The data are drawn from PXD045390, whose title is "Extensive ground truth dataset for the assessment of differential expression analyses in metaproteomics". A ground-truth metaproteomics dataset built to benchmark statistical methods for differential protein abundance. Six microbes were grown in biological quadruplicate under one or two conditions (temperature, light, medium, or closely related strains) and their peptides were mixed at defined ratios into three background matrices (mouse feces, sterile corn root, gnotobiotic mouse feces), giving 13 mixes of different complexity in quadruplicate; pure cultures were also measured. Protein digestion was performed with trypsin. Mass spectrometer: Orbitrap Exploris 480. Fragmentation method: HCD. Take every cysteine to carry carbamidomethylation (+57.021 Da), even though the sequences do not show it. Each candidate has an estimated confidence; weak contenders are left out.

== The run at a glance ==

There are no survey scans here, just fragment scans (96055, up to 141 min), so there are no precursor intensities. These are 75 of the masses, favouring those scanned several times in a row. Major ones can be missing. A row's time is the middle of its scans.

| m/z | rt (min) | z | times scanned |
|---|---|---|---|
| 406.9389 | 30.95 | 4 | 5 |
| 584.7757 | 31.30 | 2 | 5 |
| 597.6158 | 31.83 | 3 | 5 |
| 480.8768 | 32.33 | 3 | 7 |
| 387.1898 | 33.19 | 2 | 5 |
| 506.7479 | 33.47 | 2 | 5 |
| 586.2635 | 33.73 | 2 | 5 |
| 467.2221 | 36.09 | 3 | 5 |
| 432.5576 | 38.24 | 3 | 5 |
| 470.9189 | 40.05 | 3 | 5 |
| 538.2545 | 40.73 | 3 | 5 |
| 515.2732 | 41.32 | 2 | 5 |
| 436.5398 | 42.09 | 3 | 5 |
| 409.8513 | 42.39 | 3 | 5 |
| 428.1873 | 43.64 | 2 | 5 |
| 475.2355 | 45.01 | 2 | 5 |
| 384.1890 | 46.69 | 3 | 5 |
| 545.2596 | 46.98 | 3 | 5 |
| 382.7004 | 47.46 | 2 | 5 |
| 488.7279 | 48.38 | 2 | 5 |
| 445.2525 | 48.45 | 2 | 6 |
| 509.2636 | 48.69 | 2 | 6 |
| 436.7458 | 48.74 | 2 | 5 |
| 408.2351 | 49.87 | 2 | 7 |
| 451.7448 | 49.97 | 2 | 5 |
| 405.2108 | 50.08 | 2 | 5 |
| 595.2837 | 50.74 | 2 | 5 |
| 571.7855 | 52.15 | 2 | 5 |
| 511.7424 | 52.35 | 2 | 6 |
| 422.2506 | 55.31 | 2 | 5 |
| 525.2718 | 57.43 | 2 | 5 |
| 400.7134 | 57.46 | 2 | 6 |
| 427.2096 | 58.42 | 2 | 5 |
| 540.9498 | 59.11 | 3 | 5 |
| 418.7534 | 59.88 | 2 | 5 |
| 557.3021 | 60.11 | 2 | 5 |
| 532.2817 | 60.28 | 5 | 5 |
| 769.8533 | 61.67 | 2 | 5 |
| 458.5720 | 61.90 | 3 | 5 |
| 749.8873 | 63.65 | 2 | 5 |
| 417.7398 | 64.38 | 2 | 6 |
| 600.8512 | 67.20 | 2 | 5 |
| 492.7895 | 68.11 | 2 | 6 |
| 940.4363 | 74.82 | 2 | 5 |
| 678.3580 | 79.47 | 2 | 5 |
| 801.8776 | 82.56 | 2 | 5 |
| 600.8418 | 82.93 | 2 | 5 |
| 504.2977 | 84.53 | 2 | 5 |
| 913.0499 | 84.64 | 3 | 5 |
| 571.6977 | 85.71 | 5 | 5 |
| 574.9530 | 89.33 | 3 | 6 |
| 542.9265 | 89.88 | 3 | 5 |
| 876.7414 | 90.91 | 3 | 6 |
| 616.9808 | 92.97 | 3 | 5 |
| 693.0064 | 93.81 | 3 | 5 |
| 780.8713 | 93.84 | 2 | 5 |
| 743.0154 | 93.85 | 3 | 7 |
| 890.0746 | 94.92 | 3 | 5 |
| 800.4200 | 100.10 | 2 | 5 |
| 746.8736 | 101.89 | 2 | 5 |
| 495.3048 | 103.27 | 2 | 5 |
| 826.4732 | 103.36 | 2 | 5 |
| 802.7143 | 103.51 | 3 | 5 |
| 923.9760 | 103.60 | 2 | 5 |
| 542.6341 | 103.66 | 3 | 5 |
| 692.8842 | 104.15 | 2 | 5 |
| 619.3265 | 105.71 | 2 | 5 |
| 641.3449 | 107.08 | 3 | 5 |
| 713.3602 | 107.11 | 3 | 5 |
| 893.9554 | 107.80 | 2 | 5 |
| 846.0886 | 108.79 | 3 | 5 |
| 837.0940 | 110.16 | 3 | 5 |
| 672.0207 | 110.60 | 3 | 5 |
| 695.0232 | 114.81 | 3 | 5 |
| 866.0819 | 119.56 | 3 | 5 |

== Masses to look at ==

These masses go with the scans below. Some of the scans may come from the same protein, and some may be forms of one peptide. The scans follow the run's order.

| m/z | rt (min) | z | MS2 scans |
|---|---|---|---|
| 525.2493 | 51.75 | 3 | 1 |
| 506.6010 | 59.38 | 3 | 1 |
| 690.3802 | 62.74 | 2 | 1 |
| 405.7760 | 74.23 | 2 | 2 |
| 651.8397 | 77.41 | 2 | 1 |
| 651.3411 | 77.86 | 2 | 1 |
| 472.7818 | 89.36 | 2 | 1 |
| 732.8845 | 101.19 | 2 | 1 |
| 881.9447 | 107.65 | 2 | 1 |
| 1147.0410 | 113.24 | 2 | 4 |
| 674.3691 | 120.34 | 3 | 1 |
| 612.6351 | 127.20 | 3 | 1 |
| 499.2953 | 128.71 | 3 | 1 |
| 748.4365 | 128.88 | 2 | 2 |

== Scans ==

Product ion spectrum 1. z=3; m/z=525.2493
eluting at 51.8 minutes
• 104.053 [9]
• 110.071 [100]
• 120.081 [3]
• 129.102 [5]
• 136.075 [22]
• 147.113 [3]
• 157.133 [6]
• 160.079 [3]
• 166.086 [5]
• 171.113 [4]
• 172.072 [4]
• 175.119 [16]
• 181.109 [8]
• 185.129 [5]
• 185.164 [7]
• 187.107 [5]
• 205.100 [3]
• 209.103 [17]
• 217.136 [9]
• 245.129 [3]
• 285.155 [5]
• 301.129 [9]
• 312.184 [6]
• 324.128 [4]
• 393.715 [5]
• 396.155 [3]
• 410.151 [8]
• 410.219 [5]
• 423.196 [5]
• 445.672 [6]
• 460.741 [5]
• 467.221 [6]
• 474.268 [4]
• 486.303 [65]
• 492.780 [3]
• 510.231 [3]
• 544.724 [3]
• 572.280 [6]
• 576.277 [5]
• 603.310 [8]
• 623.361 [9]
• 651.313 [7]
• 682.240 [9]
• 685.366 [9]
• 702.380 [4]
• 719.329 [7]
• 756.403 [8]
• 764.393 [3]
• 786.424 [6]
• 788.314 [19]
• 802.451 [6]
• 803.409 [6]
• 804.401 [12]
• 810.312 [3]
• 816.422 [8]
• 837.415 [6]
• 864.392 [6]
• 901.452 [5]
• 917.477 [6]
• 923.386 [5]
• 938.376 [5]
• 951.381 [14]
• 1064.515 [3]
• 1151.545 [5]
Plausible peptides: {"HADVSYDYHPTLR": "high, 99%"}
Annotation:
mz,ion
175.12,y1+
486.30,y4+
623.36,y5+
312.18,y5++
786.42,y6+
393.72,y6++
901.45,y7+
1064.52,y8+
1151.55,y9+
576.28,y9++
209.10,b2+
324.13,b3+
423.20,b4+
510.23,b5+
788.31,b7+
951.38,b8+
544.72,b9++
181.11,a2+
923.39,a8+
187.11,int. VS
301.13,int. YH
110.07,imm(H)
136.08,imm(Y)

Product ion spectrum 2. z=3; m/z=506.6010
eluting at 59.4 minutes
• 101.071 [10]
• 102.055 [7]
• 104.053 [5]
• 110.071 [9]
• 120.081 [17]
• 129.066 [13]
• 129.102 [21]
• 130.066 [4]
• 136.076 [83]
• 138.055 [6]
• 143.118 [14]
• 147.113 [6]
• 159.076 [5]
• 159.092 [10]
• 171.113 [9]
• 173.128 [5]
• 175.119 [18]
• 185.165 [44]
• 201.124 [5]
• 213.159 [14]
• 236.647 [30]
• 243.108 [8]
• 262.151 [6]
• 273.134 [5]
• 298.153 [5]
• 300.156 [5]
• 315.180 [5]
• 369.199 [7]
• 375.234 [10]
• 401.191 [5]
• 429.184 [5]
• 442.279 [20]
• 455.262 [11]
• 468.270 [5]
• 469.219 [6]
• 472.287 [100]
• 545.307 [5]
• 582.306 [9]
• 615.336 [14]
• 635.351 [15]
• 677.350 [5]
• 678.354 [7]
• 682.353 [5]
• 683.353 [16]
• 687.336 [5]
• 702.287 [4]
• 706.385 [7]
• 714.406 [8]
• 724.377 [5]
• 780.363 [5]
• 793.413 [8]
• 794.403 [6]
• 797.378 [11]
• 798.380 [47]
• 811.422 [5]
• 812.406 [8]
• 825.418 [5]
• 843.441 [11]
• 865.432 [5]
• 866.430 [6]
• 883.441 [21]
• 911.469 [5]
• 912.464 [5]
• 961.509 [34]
Plausible peptides: {"AGNWKPGTAYPLSR": "high, 99%"}
Annotation:
mz,ion
175.12,y1+
262.15,y2+
375.23,y3+
472.29,y4+
236.65,y4++
635.35,y5+
706.39,y6+
961.51,y9+
545.31,y10++
129.07,b2+
243.11,b3+
429.18,b4+
812.41,b8+
883.44,b9+
455.26,y4-NH3+
865.43,b9-H2O+
101.07,a2+
401.19,a4+
159.08,int. GT
173.13,int. LS-CO
201.12,int. LS
315.18,int. WK
136.08,imm(Y)
159.09,imm(W)
866.43,b9-H2O+ 13C

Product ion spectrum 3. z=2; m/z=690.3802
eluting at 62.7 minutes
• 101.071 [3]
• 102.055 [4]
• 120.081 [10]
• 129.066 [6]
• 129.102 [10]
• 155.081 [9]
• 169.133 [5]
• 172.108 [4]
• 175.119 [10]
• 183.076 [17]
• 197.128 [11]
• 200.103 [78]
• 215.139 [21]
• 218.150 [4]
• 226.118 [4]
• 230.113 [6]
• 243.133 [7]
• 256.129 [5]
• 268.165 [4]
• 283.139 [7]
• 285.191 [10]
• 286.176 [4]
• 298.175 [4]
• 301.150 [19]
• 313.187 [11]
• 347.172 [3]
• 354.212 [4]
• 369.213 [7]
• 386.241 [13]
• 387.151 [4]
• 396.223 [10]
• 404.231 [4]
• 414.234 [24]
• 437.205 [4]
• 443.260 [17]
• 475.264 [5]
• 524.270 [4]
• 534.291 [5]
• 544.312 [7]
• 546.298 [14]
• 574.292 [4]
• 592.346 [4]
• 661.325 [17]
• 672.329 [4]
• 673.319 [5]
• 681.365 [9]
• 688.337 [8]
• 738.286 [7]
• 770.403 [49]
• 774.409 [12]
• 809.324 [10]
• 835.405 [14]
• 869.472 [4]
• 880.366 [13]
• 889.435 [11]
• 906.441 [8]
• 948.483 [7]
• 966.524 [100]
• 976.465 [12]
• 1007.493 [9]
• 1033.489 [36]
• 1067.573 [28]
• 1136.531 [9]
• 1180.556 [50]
Plausible peptides: {"GAALTPVPETPQKA": "high, 99%"}
Annotation:
mz,ion
218.15,y2+
443.26,y4+
544.31,y5+
770.40,y7+
869.47,y8+
966.52,y9+
1067.57,y10+
534.29,y10++
129.07,b2+
200.10,b3+
313.19,b4+
414.23,b5+
396.22,b5-H2O+
592.35,b7-H2O+
101.07,a2+
172.11,a3+
285.19,a4+
386.24,a5+
169.13,int. PV-CO
197.13,int. PV
215.14,int. LT
226.12,int. PQ
268.17,int. ALT-H2O
286.18,int. ALT
298.18,int. TPV
354.21,int. PQK
524.27,int. PVPET
102.06,imm(E)
Probable co-eluting peptide: EIETAFNAQAER [z=2] - y1+ 175.12, b2+ 243.13, y5+ 574.29, y6+ 688.34, y7+ 835.41, y8+ 906.44, y9+ 1007.49, y10+ 1136.53

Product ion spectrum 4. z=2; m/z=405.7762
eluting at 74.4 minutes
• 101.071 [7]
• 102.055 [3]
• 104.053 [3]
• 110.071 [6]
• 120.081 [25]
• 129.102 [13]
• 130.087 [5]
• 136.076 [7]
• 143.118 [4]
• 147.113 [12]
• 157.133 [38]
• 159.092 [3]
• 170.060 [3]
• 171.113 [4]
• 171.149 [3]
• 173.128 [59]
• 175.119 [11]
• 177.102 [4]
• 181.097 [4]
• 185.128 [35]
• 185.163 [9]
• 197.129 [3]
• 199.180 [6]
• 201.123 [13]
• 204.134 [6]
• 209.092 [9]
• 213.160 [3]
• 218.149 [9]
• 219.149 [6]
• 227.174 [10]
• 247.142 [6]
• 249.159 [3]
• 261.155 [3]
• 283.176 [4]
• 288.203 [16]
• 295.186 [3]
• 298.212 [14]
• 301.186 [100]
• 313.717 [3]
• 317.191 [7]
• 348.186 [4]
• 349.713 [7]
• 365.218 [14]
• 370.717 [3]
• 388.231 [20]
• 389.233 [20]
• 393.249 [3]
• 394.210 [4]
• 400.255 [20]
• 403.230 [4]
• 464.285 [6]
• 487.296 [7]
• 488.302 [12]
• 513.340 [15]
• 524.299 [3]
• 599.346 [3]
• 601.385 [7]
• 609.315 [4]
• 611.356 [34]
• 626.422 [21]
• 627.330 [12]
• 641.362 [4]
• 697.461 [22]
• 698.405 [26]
Plausible peptides: {"IAILVPGK": "high, 99%"}
Annotation:
mz,ion
147.11,y1+
204.13,y2+
301.19,y3+
400.26,y4+
513.34,y5+
626.42,y6+
313.72,y6++
697.46,y7+
185.13,b2+
298.21,b3+
129.10,y1-H2O+
130.09,y1-NH3+
283.18,y3-H2O+
157.13,a2+

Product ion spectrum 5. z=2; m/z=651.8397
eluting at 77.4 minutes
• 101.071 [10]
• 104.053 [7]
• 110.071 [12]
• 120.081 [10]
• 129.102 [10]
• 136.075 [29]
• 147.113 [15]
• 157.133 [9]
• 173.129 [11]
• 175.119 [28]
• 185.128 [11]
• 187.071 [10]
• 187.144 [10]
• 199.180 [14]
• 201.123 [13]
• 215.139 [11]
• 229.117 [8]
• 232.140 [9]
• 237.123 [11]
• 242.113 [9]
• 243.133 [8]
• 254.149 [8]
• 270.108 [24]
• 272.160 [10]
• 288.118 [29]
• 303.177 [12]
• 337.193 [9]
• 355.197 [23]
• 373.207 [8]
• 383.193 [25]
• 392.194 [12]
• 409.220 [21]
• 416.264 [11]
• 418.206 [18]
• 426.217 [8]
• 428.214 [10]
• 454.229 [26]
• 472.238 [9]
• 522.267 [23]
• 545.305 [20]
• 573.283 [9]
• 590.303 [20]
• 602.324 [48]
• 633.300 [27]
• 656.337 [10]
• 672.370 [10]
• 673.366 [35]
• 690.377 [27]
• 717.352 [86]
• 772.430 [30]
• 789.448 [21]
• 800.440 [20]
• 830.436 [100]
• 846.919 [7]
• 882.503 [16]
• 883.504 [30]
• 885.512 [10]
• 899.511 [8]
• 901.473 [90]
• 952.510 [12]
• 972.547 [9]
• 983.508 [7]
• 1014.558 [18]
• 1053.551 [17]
Plausible peptides: {"EGTLALDGEIAGR via the M+1 peak": "high, 99%"}
Annotation:
mz,ion
175.12,y1+
232.14,y2+
303.18,y3+
416.26,y4+
545.31,y5+
602.32,y6+
717.35,y7+
830.44,y8+
901.47,y9+
1014.56,y10+
187.07,b2+
288.12,b3+
472.24,b5+
270.11,b3-H2O+
383.19,b4-H2O+
454.23,b5-H2O+
157.13,int. LA-CO
185.13,int. LA
187.14,int. TL-CO
201.12,int. LD-CO
215.14,int. TL
229.12,int. LD
243.13,int. EI
254.15,int. GTL-H2O
272.16,int. GTL

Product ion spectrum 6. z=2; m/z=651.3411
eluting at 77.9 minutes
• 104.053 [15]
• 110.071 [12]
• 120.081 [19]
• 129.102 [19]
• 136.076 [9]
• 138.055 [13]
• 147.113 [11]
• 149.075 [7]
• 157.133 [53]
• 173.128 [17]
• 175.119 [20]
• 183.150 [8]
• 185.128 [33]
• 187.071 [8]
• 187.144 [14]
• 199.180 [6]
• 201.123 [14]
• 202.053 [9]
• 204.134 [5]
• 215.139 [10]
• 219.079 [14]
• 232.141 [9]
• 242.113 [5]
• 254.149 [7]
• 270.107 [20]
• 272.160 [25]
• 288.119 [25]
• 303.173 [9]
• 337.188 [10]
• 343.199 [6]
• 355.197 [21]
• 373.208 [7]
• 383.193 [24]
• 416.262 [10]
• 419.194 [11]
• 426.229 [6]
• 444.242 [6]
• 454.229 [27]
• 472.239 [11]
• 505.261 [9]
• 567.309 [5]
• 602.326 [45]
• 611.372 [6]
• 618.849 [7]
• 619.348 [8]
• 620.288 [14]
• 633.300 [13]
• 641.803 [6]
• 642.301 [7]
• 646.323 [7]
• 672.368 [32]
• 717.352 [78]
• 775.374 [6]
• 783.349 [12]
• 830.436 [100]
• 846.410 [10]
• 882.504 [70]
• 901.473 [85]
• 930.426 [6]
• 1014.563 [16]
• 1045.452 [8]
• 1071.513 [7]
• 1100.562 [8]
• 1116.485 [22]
Plausible peptides: {"EGTLALDGEIAGR": "high, 99%"}
Annotation:
mz,ion
175.12,y1+
232.14,y2+
416.26,y4+
602.33,y6+
717.35,y7+
830.44,y8+
901.47,y9+
1014.56,y10+
187.07,b2+
288.12,b3+
472.24,b5+
270.11,b3-H2O+
383.19,b4-H2O+
454.23,b5-H2O+
567.31,b6-H2O+
444.24,a5+
157.13,int. LA-CO
185.13,int. LA
187.14,int. TL-CO
215.14,int. TL
254.15,int. GTL-H2O
272.16,int. GTL
343.20,int. GTLA

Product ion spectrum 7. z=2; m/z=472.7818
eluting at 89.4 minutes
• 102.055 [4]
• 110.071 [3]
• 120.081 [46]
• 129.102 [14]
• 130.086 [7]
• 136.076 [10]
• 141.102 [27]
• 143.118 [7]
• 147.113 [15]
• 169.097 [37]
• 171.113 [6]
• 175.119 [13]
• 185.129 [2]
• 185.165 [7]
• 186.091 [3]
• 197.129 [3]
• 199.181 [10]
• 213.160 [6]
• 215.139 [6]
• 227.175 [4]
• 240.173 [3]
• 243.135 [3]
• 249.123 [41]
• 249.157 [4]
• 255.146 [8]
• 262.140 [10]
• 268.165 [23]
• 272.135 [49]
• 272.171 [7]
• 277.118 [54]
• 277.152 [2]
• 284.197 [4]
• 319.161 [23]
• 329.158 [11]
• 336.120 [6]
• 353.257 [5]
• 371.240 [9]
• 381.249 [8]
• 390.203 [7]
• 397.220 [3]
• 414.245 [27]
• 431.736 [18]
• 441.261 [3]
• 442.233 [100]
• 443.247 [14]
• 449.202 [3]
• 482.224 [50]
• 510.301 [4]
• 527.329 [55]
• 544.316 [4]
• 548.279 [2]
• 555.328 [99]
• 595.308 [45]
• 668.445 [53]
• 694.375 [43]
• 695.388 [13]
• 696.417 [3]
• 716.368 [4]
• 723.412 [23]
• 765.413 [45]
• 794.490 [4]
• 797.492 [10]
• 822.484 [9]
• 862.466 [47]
Plausible peptides: {"FEIIAVPR": "medium, 75%", "other": "very low, 25%"}
Annotation:
mz,ion
175.12,y1+
272.17,y2+
371.24,y3+
668.45,y6+
797.49,y7+
277.12,b2+
390.20,b3+
255.15,y2-NH3+
249.12,a2+
268.17,int. AVP
284.20,int. IAV
381.25,int. IAVP
102.06,imm(E)
120.08,imm(F)

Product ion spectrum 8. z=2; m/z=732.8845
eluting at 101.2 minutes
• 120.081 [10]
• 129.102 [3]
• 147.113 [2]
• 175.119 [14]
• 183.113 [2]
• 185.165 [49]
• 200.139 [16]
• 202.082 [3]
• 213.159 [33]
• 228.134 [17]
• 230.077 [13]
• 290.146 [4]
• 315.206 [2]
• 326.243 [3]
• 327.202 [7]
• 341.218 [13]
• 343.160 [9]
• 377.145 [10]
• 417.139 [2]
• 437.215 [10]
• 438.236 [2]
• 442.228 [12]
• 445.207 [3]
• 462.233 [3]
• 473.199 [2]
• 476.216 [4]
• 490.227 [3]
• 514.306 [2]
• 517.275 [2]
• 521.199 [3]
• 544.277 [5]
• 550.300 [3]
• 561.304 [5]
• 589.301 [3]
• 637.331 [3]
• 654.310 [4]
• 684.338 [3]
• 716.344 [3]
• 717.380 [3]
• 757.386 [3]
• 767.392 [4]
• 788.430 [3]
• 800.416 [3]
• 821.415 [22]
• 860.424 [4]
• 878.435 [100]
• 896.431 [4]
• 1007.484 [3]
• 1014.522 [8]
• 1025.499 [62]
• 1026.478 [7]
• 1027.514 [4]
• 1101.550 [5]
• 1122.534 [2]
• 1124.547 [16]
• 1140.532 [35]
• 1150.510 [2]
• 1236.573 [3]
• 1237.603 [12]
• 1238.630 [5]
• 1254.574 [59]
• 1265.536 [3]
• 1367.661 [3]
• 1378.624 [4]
Plausible peptides: {"NLLVEELSEAGYK": "high, 99%"}
Annotation:
mz,ion
147.11,y1+
438.24,y4+
654.31,y6+
767.39,y7+
896.43,y8+
1124.55,y10+
228.13,b2+
341.22,b3+
129.10,y1-H2O+
878.44,y8-H2O+
200.14,a2+
326.24,int. LLV
Probable co-eluting peptide: VLNDFGSPSIFDR [z=2] - y1+ 175.12, b2+ 213.16, y2+ 290.15, b3+ 327.20, y3+ 437.22, b4+ 442.23, y4+ 550.30, b5+ 589.30, y5+ 637.33, y7+ 821.42, y9+ 1025.50, y10+ 1140.53, y11+ 1254.57, y12+ 1367.66

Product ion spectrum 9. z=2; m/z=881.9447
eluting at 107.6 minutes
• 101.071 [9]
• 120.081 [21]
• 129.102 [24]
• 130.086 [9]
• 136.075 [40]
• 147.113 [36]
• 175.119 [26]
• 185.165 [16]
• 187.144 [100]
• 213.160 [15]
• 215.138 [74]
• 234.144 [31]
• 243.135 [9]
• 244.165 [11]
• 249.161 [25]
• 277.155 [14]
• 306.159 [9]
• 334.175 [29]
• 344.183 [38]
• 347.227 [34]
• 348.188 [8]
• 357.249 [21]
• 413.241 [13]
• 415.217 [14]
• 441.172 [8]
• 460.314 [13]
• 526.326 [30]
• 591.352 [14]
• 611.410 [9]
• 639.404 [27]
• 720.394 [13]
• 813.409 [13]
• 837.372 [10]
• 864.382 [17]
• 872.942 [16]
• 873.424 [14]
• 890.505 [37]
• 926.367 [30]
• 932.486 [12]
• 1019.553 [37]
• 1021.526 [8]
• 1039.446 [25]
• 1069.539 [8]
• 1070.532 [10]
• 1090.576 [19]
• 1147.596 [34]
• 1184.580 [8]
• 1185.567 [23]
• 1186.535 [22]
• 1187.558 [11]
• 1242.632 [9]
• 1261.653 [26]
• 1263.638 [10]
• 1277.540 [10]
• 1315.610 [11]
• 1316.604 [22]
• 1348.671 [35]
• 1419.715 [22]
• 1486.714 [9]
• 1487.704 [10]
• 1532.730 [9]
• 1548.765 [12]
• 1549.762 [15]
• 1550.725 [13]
Plausible peptides: {"TLEASNGAEGLEMILSK": "medium, 70%", "TIEASNGAEGLEMILSK": "very low, 25%"}
Leucine and isoleucine cannot be told apart here.
Annotation (first sequence):
mz,ion
147.11,y1+
234.14,y2+
347.23,y3+
460.31,y4+
591.35,y5+
720.39,y6+
890.51,y8+
1019.55,y9+
1090.58,y10+
1147.60,y11+
1261.65,y12+
1348.67,y13+
1419.72,y14+
1548.77,y15+
215.14,b2+
344.18,b3+
415.22,b4+
129.10,y1-H2O+
130.09,y1-NH3+
187.14,a2+
872.94,precursor-H2O++
873.42,precursor-NH3++
243.14,int. LE
1549.76,y15+ 13C

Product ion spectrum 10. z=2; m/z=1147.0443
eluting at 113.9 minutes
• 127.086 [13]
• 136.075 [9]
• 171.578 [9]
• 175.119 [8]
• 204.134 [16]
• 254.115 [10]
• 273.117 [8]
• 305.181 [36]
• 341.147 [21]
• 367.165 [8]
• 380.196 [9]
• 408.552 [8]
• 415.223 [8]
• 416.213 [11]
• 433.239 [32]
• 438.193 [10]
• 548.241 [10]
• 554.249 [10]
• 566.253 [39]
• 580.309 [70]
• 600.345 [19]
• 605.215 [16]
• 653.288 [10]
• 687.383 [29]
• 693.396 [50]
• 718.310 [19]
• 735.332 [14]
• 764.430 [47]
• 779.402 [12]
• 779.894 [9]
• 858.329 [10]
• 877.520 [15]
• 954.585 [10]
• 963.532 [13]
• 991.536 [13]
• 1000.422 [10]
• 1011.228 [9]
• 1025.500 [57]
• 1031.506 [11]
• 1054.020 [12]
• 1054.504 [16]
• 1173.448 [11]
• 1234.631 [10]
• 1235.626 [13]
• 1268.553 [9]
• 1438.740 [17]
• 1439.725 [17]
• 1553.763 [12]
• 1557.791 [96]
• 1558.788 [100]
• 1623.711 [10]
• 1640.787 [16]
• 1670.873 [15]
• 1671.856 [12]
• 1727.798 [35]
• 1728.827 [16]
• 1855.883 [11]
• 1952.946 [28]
Plausible peptides: none found

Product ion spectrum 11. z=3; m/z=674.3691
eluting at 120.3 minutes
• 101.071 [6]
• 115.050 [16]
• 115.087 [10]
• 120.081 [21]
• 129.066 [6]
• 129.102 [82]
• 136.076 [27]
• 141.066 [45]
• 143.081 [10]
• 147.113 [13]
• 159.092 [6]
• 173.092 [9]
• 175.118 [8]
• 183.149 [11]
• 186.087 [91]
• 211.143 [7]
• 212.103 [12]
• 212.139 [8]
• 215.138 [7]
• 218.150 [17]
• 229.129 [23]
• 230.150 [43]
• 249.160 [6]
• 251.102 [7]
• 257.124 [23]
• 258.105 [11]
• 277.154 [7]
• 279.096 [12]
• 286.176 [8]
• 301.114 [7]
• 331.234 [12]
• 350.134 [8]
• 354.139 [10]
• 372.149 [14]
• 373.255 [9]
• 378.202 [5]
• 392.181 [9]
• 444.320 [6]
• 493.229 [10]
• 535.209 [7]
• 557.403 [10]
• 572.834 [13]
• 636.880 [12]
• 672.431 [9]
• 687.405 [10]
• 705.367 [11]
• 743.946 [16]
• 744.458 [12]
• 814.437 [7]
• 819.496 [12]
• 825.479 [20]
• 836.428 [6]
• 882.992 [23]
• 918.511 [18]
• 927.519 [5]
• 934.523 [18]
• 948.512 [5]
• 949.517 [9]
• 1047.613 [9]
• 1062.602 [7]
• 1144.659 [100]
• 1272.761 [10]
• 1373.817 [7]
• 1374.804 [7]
Plausible peptides: {"GGAADYLTKPLDFDLLLAK": "high, 99%"}
Annotation:
mz,ion
147.11,y1+
218.15,y2+
331.23,y3+
444.32,y4+
557.40,y5+
672.43,y6+
819.50,y7+
934.52,y8+
1047.61,y9+
1144.66,y10+
572.83,y10++
1272.76,y11+
636.88,y11++
687.41,y12++
743.95,y13++
825.48,y14++
882.99,y15++
918.51,y16++
115.05,b2+
186.09,b3+
257.12,b4+
372.15,b5+
535.21,b6+
129.10,y1-H2O+
354.14,b5-H2O+
229.13,a4+
101.07,int. GA-CO
115.09,int. AA-CO
129.07,int. GA
143.08,int. AA
183.15,int. PL-CO
211.14,int. PL
212.14,int. TK-H2O
215.14,int. LT
230.15,int. TK
249.16,int. YL-CO
251.10,int. DY-CO
277.15,int. YL
279.10,int. DY
350.13,int. ADY
378.20,int. YLT
392.18,int. DYL
493.23,int. DYLT
120.08,imm(F)
136.08,imm(Y)

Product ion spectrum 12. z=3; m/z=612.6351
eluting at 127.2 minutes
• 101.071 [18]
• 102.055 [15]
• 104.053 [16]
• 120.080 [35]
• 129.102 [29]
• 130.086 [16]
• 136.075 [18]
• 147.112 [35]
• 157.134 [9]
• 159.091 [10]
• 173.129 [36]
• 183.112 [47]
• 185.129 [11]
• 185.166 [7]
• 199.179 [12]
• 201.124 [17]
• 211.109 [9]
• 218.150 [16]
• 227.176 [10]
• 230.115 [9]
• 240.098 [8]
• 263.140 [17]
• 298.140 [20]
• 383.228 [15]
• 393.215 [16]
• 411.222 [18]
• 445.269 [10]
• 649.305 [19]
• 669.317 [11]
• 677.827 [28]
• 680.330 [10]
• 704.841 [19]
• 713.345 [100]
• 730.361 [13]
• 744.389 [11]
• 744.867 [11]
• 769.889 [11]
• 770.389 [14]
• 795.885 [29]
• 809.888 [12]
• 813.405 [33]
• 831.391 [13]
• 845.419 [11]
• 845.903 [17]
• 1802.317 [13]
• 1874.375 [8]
Plausible peptides: unidentified

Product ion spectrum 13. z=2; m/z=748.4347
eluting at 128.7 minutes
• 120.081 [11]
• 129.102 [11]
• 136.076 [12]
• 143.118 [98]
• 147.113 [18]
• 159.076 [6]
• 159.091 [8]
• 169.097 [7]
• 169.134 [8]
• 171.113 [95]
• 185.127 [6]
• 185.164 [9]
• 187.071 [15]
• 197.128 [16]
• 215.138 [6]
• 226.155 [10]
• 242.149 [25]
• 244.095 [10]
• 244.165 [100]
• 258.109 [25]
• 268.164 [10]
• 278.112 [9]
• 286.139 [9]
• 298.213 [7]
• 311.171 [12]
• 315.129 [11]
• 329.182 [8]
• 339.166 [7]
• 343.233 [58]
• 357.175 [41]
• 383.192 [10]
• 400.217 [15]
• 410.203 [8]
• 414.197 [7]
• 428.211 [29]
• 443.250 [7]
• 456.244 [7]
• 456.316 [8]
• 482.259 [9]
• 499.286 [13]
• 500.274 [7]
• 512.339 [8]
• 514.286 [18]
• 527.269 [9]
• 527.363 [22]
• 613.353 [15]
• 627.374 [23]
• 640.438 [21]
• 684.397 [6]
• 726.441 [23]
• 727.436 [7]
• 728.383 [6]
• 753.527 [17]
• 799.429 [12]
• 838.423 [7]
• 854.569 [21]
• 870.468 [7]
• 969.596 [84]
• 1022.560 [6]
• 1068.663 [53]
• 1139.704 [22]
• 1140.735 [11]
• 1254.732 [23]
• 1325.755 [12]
Plausible peptides: {"GLADAVDTLIAIVPK": "fairly high, 90%"}
Annotation:
mz,ion
147.11,y1+
244.17,y2+
343.23,y3+
456.32,y4+
640.44,y6+
753.53,y7+
854.57,y8+
969.60,y9+
1068.66,y10+
1139.70,y11+
1254.73,y12+
1325.76,y13+
171.11,b2+
242.15,b3+
357.18,b4+
428.21,b5+
129.10,y1-H2O+
226.16,y2-H2O+
339.17,b4-H2O+
410.20,b5-H2O+
838.42,b9-H2O+
1022.56,b11-H2O+
143.12,a2+
329.18,a4+
400.22,a5+
159.08,int. AD-CO
169.13,int. VP-CO
185.13,int. LA
187.07,int. AD
197.13,int. VP
215.14,int. TL
258.11,int. ADA
286.14,int. DAV
298.21,int. LIA
443.25,int. DTLI

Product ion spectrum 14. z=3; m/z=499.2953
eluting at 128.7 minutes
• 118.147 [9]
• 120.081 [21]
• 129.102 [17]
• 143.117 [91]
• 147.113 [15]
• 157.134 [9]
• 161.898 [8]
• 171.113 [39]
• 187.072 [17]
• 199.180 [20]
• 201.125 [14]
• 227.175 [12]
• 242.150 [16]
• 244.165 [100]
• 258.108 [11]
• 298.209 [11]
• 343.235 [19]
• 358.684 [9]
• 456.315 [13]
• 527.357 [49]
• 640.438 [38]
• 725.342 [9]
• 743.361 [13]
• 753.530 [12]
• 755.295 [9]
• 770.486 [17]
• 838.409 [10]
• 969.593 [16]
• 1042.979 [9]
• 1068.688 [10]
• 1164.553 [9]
The same neutral mass as scan 13, in a different charge state and at about the same time. Recurring here: scan 13's b3+, y1+, y2+, y3+, y4+, y6+, y7+ and y9+.
Plausible peptides: {"GLADAVDTLIAIVPK": "high, 99%"}
Annotation:
mz,ion
147.11,y1+
244.17,y2+
343.24,y3+
456.32,y4+
527.36,y5+
640.44,y6+
753.53,y7+
969.59,y9+
171.11,b2+
242.15,b3+
743.36,b8+
129.10,y1-H2O+
725.34,b8-H2O+
143.12,a2+
187.07,int. AD
199.18,int. LI-CO
227.18,int. LI
258.11,int. ADA

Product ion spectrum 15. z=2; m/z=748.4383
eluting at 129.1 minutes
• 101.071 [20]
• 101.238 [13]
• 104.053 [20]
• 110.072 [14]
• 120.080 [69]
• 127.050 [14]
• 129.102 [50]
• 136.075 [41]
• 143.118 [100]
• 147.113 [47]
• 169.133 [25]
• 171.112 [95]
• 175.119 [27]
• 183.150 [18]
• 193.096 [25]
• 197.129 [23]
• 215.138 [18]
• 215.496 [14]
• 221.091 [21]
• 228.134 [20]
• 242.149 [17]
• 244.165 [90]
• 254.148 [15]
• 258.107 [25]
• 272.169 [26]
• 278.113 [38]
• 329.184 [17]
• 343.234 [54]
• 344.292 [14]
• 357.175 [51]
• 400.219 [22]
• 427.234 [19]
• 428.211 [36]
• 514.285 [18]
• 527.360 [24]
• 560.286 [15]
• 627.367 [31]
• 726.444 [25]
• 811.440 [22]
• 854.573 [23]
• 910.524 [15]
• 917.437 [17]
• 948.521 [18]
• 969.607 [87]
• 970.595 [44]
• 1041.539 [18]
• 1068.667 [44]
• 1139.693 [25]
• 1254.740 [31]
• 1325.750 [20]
Same neutral mass as scan 14, at another charge and at about the same time. Recurring here: scan 14's b2+, b3+, y1+, y2+, y3+, y5+ and y9+.
Plausible peptides: {"GLADAVDTLIAIVPK": "high, 99%"}
Annotation:
mz,ion
147.11,y1+
244.17,y2+
343.23,y3+
527.36,y5+
854.57,y8+
969.61,y9+
1068.67,y10+
1139.69,y11+
1254.74,y12+
1325.75,y13+
171.11,b2+
242.15,b3+
357.18,b4+
428.21,b5+
129.10,y1-H2O+
143.12,a2+
329.18,a4+
400.22,a5+
169.13,int. VP-CO
197.13,int. VP
215.14,int. TL
258.11,int. ADA

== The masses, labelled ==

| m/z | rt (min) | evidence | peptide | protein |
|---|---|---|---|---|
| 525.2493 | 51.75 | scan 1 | HADVSYDYHPTLR | Oxidoreductase/dehydrogenase (Q1MBQ0) |
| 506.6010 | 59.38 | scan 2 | AGNWKPGTAYPLSR | Oxidoreductase/dehydrogenase (Q1MBQ0) |
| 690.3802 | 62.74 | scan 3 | GAALTPVPETPQKA | Oxidoreductase/dehydrogenase (Q1MBQ0) |
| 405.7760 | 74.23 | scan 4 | IAILVPGK | Oxidoreductase/dehydrogenase (Q1MBQ0) |
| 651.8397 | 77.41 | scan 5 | EGTLALDGEIAGR via the M+1 peak | Oxidoreductase/dehydrogenase (Q1MBQ0) |
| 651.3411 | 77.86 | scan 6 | EGTLALDGEIAGR | Oxidoreductase/dehydrogenase (Q1MBQ0) |
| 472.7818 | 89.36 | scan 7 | FEIIAVPR (uncertain) | Oxidoreductase/dehydrogenase (Q1MBQ0), if the peptide is right |
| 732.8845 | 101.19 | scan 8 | NLLVEELSEAGYK | Two-component system response regulator transcriptional regulatory protein (Q1MEM0) |
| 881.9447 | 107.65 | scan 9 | TLEASNGAEGLEMILSK (I or L uncertain) | Two-component system response regulator transcriptional regulatory protein (Q1MEM0) |
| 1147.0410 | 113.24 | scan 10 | not assigned | - |
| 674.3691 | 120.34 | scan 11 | GGAADYLTKPLDFDLLLAK | Two-component system response regulator transcriptional regulatory protein (Q1MEM0) |
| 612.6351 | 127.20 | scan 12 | not assigned | - |
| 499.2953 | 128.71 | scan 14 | GLADAVDTLIAIVPK | Oxidoreductase/dehydrogenase (Q1MBQ0) |
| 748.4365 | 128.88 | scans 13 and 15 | GLADAVDTLIAIVPK | Oxidoreductase/dehydrogenase (Q1MBQ0) |

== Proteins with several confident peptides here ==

- Scans 1, 2, 3, 4, 5, 6, 13, 14 and 15: 6 peptides of Oxidoreductase/dehydrogenase (RL4144, Q1MBQ0, Rhizobium johnstonii). These scans cover residues 4-11, 32-44, 125-138, 177-204 and 305-318 of its 318 residues. Scan 7 may belong here too.
- Scans 8, 9 and 11: 3 peptides of Two-component system response regulator transcriptional regulatory protein (RL3119, Q1MEM0, Rhizobium johnstonii). These scans cover residues 15-44 and 97-115 of its 133 residues.